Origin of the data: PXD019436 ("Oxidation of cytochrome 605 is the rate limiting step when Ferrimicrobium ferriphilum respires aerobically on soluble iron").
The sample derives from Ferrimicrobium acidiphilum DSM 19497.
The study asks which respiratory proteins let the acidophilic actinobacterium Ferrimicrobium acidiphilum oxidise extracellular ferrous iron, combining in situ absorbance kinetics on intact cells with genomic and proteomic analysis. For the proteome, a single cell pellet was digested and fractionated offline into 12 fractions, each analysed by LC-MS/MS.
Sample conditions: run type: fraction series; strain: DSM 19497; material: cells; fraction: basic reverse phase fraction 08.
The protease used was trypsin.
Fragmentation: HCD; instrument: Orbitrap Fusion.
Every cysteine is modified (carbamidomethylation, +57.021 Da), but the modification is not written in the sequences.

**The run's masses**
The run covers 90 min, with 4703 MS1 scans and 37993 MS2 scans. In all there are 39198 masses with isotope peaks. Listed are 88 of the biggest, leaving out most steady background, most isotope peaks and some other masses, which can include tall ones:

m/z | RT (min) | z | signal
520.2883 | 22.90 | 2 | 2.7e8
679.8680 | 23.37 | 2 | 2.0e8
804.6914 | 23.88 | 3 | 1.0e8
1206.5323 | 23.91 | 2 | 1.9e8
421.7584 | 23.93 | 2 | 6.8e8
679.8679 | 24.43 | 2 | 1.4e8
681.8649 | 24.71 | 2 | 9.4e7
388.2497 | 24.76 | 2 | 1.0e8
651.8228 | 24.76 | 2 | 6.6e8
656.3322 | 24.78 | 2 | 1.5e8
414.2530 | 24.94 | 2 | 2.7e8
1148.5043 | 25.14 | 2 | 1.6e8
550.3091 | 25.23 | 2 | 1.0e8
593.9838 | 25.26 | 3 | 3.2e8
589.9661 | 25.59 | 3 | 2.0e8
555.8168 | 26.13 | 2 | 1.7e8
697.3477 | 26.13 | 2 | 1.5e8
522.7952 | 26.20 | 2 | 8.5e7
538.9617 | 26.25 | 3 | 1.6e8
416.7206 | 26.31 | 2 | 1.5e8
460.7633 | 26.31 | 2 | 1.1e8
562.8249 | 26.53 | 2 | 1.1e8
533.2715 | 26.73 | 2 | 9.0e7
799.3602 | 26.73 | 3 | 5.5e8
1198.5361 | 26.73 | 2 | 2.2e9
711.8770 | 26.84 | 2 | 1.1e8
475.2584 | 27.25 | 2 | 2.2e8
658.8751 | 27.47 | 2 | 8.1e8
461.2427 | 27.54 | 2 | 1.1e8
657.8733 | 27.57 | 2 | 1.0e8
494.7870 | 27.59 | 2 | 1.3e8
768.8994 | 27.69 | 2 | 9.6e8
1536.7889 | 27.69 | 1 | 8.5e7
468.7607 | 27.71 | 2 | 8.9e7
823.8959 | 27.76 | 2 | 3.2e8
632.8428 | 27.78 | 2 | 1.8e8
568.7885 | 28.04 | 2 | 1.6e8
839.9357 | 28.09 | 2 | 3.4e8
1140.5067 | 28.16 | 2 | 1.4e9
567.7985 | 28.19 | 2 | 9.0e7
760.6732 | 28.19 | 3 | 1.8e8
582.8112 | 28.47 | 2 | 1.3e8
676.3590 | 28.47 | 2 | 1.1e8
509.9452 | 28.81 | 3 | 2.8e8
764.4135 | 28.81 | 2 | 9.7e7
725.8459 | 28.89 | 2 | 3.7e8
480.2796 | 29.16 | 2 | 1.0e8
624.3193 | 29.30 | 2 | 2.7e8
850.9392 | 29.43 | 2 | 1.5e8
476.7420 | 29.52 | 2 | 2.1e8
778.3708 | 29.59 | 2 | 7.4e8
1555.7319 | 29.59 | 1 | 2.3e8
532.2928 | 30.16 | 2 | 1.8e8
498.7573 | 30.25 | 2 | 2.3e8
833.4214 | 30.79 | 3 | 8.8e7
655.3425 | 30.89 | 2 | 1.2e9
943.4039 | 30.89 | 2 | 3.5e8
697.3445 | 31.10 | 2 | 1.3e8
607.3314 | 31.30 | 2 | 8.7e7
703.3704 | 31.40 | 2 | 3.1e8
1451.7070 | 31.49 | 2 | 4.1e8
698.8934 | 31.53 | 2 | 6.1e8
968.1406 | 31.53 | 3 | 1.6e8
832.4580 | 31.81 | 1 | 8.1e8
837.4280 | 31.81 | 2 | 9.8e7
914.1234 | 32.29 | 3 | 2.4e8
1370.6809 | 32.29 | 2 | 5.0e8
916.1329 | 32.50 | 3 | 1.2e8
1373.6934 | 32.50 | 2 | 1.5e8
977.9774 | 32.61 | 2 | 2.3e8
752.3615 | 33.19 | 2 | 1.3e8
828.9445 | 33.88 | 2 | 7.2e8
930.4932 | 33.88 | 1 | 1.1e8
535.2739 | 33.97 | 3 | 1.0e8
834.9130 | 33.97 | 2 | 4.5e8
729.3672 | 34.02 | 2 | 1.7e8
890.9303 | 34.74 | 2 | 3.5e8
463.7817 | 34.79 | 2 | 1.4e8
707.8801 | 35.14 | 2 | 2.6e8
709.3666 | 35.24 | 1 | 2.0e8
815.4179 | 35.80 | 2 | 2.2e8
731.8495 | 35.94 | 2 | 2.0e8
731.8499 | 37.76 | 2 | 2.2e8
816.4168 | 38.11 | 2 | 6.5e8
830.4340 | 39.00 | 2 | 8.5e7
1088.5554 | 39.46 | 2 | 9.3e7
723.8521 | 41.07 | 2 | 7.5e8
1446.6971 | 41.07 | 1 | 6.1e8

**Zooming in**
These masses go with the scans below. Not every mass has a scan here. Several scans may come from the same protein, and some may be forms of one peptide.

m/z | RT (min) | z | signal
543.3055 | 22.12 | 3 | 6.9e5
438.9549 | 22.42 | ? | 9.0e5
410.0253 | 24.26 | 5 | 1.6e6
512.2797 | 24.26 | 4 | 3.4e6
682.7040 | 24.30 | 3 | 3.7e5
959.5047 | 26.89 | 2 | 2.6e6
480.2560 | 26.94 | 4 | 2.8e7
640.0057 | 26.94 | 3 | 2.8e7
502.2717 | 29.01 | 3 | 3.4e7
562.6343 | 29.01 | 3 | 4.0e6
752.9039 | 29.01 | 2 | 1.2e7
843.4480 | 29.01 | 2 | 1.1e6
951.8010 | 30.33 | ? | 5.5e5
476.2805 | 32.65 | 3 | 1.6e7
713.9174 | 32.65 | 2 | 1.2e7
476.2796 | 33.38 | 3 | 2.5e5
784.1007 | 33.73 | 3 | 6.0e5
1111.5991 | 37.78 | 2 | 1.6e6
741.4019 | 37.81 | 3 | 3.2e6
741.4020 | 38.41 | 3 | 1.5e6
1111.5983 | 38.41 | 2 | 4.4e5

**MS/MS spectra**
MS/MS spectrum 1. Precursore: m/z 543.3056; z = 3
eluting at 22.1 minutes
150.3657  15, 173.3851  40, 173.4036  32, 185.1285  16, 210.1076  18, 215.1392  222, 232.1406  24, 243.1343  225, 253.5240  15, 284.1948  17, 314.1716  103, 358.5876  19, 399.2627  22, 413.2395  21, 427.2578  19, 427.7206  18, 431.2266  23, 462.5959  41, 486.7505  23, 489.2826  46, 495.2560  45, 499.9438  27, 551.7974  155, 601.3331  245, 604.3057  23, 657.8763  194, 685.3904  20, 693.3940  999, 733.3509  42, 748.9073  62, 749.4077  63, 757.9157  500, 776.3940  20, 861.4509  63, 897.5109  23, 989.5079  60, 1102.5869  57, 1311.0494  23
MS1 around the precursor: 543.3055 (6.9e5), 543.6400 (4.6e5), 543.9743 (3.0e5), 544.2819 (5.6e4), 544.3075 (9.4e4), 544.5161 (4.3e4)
Fragment annotation:
y2 +GR 232.1406
y4 +KE 489.2826
y5 +D 604.3057
y6 +E 733.3509
y7 +K 861.4509
y7(2+) 431.2266
y8 +Q 989.5079
y8(2+) 495.2560
y9 +L 1102.5869
y9(2+) 551.7974
y10(2+) +V 601.3331
y11(2+) +L 657.8763
y12(2+) +A 693.3940
y12(3+) 462.5959
y13(2+) +E 757.9157
b2 +IE 243.1343
b3 +A 314.1716
b4 +L 427.2578
y8-NH3(2+) 486.7505
y13-H2O(2+) 748.9073
y13-NH3(2+) 749.4077
a2 215.1392
a4 399.2627
int(AL) 185.1285
int(EALV) 413.2395
Peptide call: IEALVLQKEDKEGR
Confidence: confident
Runners-up: n/a

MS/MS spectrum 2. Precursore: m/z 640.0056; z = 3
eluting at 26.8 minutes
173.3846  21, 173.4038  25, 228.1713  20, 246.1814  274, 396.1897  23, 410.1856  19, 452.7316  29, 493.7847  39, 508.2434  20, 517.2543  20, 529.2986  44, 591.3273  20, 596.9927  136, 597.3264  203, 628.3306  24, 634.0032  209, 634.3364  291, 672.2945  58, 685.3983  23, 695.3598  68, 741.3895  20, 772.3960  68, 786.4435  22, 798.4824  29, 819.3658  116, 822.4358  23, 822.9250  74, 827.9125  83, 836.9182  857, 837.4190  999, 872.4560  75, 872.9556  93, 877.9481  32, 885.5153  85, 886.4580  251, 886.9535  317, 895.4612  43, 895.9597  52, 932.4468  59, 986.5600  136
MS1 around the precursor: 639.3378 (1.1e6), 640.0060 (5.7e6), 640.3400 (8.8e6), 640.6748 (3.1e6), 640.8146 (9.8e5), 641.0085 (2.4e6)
Fragment annotation:
y2 +VK 246.1814
y5 +PGE 529.2986
y6 +R 685.3983
y7 +I 798.4824
y8 +S 885.5153
y9 +T 986.5600
y9(2+) 493.7847
y15(3+) 596.9927
b5 672.2945
b6 +F 819.3658
b6(2+) 410.1856
b7 +L 932.4468
b8(2+) +T 517.2543
b11(2+) +SIR 695.3598
b13(2+) +PG 772.3960
b14(2+) +E 836.9182
b15(2+) +V 886.4580
y2-H2O 228.1713
y14-NH3(2+) 822.4358
b8-H2O(2+) 508.2434
b14-H2O(2+) 827.9125
parent-H2O(3+) 634.0032
parent-NH3(3+) 634.3364
y15(3+) iso1 597.3264
b14(2+) iso1 837.4190
b15(2+) iso1 886.9535
Peptide call: EQREEFLTSIRPGEVK
Confidence: confident
Runners-up: n/a

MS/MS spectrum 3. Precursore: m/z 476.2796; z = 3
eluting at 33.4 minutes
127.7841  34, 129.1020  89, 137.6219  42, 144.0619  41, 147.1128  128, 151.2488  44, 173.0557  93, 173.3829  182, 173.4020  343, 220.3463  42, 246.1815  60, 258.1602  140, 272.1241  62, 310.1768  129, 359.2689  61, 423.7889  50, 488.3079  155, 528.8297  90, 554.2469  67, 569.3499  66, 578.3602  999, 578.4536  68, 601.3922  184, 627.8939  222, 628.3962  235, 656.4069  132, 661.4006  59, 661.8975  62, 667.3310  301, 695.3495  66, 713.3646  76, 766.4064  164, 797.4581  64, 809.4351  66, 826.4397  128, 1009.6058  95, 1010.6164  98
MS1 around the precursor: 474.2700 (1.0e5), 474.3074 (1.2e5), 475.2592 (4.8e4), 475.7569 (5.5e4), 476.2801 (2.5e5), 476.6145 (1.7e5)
Fragment annotation:
y1 +K 147.1128
y2 +V 246.1815
y3 +L 359.2689
y4 +E 488.3079
y5 +I 601.3922
y9(2+) 528.8297
y10(2+) +V 578.3602
y11(2+) +V 627.8939
y12(2+) +G 656.4069
b2 +DG 173.0557
b3 +V 272.1241
b7 713.3646
b8 +I 826.4397
y1-H2O 129.1020
y10-H2O(2+) 569.3499
b7-H2O 695.3495
y11(2+) iso1 628.3962
Peptide call: DGVVRGEIIELVK
Confidence: confident
Runners-up: n/a

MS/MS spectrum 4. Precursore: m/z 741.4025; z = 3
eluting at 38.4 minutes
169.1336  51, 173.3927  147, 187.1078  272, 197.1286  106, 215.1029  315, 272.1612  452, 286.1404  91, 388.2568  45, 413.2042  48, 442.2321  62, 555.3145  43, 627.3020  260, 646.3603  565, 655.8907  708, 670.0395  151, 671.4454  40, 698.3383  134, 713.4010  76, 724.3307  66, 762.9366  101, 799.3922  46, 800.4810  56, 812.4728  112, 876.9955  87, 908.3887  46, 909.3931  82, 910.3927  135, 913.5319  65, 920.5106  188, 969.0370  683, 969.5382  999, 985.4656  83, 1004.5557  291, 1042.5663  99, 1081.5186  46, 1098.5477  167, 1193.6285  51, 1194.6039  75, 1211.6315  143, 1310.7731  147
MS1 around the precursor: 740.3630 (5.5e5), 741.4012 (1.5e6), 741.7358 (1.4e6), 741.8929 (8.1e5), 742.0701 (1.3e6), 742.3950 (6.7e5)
Fragment annotation:
y3 +LQK 388.2568
y6 +ALV 671.4454
y12 1310.7731
y12(2+) 655.8907
y13(2+) +N[Deamidated] 713.4010
y14(2+) +V 762.9366
y15(2+) +V 812.4728
y16(2+) +E 876.9955
y17(2+) +S 920.5106
y18(2+) +P 969.0370
y18(3+) 646.3603
y19(2+) +A 1004.5557
y19(3+) 670.0395
b2 +DV 215.1029
b3 +A 286.1404
b7 698.3383
a2 187.1078
int(PSEV) 413.2042
int(PSEVVN[Deamidated]) 627.3020
y18(2+) iso1 969.5382
Peptide call: DVAPSEVVN[Deamidated]PGDKIEALVLQK
Confidence: confident
Runners-up: n/a

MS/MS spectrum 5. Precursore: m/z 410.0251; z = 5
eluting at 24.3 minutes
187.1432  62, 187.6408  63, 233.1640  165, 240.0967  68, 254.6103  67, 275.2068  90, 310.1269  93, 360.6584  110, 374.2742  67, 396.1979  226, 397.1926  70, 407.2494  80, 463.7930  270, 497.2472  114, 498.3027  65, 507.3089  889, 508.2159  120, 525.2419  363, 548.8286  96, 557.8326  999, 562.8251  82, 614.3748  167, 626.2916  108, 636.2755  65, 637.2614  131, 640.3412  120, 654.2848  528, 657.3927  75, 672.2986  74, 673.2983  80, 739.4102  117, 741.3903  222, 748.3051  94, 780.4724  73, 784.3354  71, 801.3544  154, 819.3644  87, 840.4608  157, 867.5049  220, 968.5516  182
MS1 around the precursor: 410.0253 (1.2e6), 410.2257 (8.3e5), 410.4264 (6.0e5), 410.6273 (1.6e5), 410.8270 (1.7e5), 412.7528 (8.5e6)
Compared with scan 2, the neutral mass is about 128.09 Da heavier. Recurring here: that scan's b5 and b6. Shifted by that mass, divided by the ion's charge: scan 2's y2 to 374.2742 (y3 here), y5 to 657.3927 (y6 here), y9(2+) to 557.8326 (y10(2+) here).
Fragment annotation:
y2 +KK 275.2068
y3 +V 374.2742
y3(2+) 187.6408
y6 +PGE 657.3927
y7(2+) +R 407.2494
y8(2+) +I 463.7930
y9(2+) +S 507.3089
y10(2+) +T 557.8326
y11(2+) +L 614.3748
b5 672.2986
b6 +F 819.3644
y9-H2O(2+) 498.3027
y10-H2O(2+) 548.8286
b2-H2O 240.0967
b3-H2O 396.1979
b4-H2O 525.2419
b5-H2O 654.2848
b6-H2O 801.3544
Peptide call: EQREEFLTSIRPGEVKK
Confidence: confident
Runners-up: n/a

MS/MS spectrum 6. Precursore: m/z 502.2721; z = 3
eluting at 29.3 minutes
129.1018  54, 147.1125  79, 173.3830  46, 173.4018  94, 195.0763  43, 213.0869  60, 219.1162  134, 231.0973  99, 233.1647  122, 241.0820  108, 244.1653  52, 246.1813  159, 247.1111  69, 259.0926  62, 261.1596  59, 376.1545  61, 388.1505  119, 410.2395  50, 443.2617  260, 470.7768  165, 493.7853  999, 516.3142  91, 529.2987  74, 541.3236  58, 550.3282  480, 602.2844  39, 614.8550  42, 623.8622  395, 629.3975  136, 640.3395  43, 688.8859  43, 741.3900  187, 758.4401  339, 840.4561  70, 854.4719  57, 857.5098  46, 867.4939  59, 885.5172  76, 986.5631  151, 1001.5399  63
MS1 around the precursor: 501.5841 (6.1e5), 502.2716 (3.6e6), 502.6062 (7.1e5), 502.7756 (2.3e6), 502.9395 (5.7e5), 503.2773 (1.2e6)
Against scan 2, the neutral mass is about 413.20 Da lighter. Shared peaks include that scan's y2, y5, y8, y9 and y9(2+). Shifted by that mass: scan 2's b5 to 259.0926 (b2 here).
Fragment annotation:
y1 +K 147.1125
y2 +V 246.1813
y5 +PGE 529.2987
y8 +SIR 885.5172
y8(2+) 443.2617
y9 +T 986.5631
y9(2+) 493.7853
y10(2+) +L 550.3282
y11(2+) +F 623.8622
b2 +EE 259.0926
y1-H2O 129.1018
y10-H2O(2+) 541.3236
y11-H2O(2+) 614.8550
b2-H2O 241.0820
b3-H2O 388.1505
b5-H2O 602.2844
a2 231.0973
int(FL-CO) 233.1647
int(FL) 261.1596
Peptide call: EEFLTSIRPGEVK
Confidence: confident
Runners-up: n/a

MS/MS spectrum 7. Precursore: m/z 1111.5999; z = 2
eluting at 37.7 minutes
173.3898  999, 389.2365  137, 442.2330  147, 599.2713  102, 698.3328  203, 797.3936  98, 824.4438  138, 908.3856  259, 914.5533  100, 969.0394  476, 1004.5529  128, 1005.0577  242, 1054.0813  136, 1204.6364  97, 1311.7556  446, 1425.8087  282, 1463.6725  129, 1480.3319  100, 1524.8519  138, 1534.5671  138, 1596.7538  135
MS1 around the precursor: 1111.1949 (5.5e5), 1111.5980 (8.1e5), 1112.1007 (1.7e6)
The same neutral mass as scan 4, at another charge. A modification may sit on another residue here, which would move the fragments between the two sites. Recurring here: that scan's b7, y18(2+) and y19(2+).
Fragment annotation:
y3 +LQ[Deamidated]K 389.2365
y8 914.5533
y12 1311.7556
y13 +N 1425.8087
y14 +V 1524.8519
y18(2+) 969.0394
y19(2+) +A 1004.5529
y20(2+) +V 1054.0813
b6 599.2713
b7 +V 698.3328
b8 +V 797.3936
y19(2+) iso1 1005.0577
Peptide call: DVAPSEVVNPGDKIEALVLQ[Deamidated]K
Confidence: fairly confident
Runners-up: n/a

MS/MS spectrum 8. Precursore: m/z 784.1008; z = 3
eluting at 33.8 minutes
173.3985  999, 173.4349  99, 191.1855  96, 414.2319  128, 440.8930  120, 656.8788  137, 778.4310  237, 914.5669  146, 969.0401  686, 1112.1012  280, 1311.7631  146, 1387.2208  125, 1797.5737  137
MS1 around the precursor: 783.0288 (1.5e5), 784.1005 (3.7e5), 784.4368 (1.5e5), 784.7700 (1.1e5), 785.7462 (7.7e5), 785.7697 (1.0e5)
Against scan 7, this peptide measures about 128.10 Da heavier. The peaks in common include scan 7's y8, y12 and y18(2+).
Fragment annotation:
y8 914.5669
y12 1311.7631
y18(2+) 969.0401
b4 414.2319
parent-NH3(3+) 778.4310
Peptide call: KDVAPSEVVNPGDKIEALVLQ[Deamidated]K
Confidence: tentative
Runners-up: n/a

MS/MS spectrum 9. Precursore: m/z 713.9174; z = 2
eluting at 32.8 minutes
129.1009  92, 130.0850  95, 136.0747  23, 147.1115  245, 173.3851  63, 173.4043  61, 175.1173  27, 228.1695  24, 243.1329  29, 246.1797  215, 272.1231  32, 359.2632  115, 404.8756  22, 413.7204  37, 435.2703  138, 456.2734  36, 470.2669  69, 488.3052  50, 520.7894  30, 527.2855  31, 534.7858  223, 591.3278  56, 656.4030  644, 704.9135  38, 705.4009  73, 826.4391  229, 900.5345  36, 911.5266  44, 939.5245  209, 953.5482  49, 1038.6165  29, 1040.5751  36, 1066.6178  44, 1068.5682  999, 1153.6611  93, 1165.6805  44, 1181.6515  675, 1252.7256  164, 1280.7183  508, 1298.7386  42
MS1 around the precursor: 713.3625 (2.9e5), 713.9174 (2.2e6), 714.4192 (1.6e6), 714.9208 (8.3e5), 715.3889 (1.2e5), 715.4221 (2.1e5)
The same neutral mass as scan 3, at another charge. The peaks in common include scan 3's b3, b8, y1, y2, y3, y4 and y12(2+).
Fragment annotation:
y1 +K 147.1115
y2 +V 246.1797
y3 +L 359.2632
y4 +E 488.3052
y8 900.5345
y12(2+) 656.4030
b3 +DGV 272.1231
b5 +VR 527.2855
b8 +GEI 826.4391
b8(2+) 413.7204
b9 +I 939.5245
b9(2+) 470.2669
b10 +E 1068.5682
b10(2+) 534.7858
b11 +L 1181.6515
b11(2+) 591.3278
b12 +V 1280.7183
y1-H2O 129.1009
y1-NH3 130.0850
y2-H2O 228.1695
y9-H2O 1038.6165
a9 911.5266
a10 1040.5751
a11 1153.6611
a12 1252.7256
parent-H2O(2+) 704.9135
parent-NH3(2+) 705.4009
int(EI) 243.1329
Peptide call: DGVVRGEIIELVK
Confidence: confident
Runners-up: n/a

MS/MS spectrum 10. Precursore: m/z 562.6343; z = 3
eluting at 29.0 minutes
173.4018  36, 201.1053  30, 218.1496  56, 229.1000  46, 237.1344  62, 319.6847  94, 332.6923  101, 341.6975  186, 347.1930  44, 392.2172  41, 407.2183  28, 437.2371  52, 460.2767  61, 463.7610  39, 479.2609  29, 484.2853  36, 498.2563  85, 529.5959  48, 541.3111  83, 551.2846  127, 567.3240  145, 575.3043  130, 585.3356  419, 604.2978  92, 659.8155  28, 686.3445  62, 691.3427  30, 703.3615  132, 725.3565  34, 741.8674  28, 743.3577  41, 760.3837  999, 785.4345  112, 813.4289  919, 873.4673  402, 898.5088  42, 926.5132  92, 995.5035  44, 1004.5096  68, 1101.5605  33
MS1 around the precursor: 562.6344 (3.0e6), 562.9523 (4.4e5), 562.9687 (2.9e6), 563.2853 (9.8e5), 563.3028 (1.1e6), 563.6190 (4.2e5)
Fragment annotation:
y2 +AK 218.1496
y3 +E 347.1930
y4 +I 460.2767
y5 +D 575.3043
y6 +Q 703.3615
y7 +G 760.3837
y8 +I 873.4673
y8(2+) 437.2371
y9 +M 1004.5096
y10 +P 1101.5605
y10(2+) 551.2846
b4 484.2853
b5 +T 585.3356
b6(2+) +P 341.6975
b7 +M 813.4289
b7(2+) 407.2183
b8 +I 926.5132
b8(2+) 463.7610
y7-NH3 743.3577
b5-H2O 567.3240
b6-H2O(2+) 332.6923
a7 785.4345
int(PM-CO) 201.1053
int(PM) 229.1000
Peptide call: VRDLTPMIGQDIEAK
Confidence: confident
Runners-up: n/a

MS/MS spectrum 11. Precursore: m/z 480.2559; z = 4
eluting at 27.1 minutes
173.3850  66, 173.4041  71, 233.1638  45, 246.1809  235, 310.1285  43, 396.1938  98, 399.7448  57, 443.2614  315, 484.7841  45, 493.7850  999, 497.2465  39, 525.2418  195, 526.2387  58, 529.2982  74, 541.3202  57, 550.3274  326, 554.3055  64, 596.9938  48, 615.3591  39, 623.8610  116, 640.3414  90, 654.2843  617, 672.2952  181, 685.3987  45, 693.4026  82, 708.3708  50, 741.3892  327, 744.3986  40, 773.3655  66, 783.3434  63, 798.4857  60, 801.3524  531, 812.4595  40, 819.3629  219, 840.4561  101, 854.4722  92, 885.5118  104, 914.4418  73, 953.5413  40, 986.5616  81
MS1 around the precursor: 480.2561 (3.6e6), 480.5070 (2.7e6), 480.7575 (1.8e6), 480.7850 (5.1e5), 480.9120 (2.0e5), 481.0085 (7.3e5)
The same neutral mass as scan 2, at another charge and at about the same time. Shared peaks include that scan's y2, y5, y6, y7, y8, y9, y9(2+) and y15(3+).
Fragment annotation:
y2 +VK 246.1809
y5 +PGE 529.2982
y6 +R 685.3987
y7 +I 798.4857
y7(2+) 399.7448
y8 +S 885.5118
y8(2+) 443.2614
y9 +T 986.5616
y9(2+) 493.7850
y10(2+) +L 550.3274
y11(2+) +F 623.8610
y14(3+) +REE 554.3055
y15(3+) +Q 596.9938
b5 672.2952
b6 +F 819.3629
y9-H2O(2+) 484.7841
y10-H2O(2+) 541.3202
b4-H2O 525.2418
b5-H2O 654.2843
b6-H2O 801.3524
b7-H2O 914.4418
Peptide call: EQREEFLTSIRPGEVK
Confidence: confident
Runners-up: n/a

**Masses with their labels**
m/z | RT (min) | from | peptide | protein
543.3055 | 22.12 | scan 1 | IEALVLQKEDKEGR | rpsA
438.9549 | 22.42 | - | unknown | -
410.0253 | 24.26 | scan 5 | EQREEFLTSIRPGEVKK | rpsA
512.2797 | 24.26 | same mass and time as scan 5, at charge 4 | EQREEFLTSIRPGEVKK | rpsA
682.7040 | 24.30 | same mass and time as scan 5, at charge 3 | EQREEFLTSIRPGEVKK | rpsA
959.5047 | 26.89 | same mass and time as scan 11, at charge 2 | EQREEFLTSIRPGEVK | rpsA
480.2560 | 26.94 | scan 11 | EQREEFLTSIRPGEVK | rpsA
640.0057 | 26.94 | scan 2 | EQREEFLTSIRPGEVK | rpsA
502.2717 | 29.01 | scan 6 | EEFLTSIRPGEVK | rpsA
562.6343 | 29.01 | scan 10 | VRDLTPMIGQDIEAK | rpsA
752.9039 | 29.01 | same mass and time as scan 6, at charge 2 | EEFLTSIRPGEVK | rpsA
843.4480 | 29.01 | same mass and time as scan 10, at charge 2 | VRDLTPMIGQDIEAK | rpsA
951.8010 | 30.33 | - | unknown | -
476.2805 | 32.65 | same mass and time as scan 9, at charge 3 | DGVVRGEIIELVK | rpsA
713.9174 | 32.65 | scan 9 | DGVVRGEIIELVK | rpsA
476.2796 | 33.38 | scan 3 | DGVVRGEIIELVK | rpsA
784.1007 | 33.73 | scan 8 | KDVAPSEVVNPGDKIEALVLQ[Deamidated]K (uncertain) | rpsA, if the peptide is right
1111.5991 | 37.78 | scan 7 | DVAPSEVVNPGDKIEALVLQ[Deamidated]K | rpsA
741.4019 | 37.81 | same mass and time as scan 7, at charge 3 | DVAPSEVVNPGDKIEALVLQ[Deamidated]K | rpsA
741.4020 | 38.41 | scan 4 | DVAPSEVVN[Deamidated]PGDKIEALVLQK | rpsA
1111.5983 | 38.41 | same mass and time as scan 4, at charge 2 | DVAPSEVVN[Deamidated]PGDKIEALVLQK | rpsA

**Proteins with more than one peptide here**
- Scans 1, 2, 3, 4, 5, 6, 7, 9, 10 and 11: 7 peptides of 30S ribosomal protein S1 (rpsA, A0A0D8FSJ1). These scans cover residues 80-106, 130-142, 165-179 and 204-220 of its 414 residues. Scan 8 may belong here too.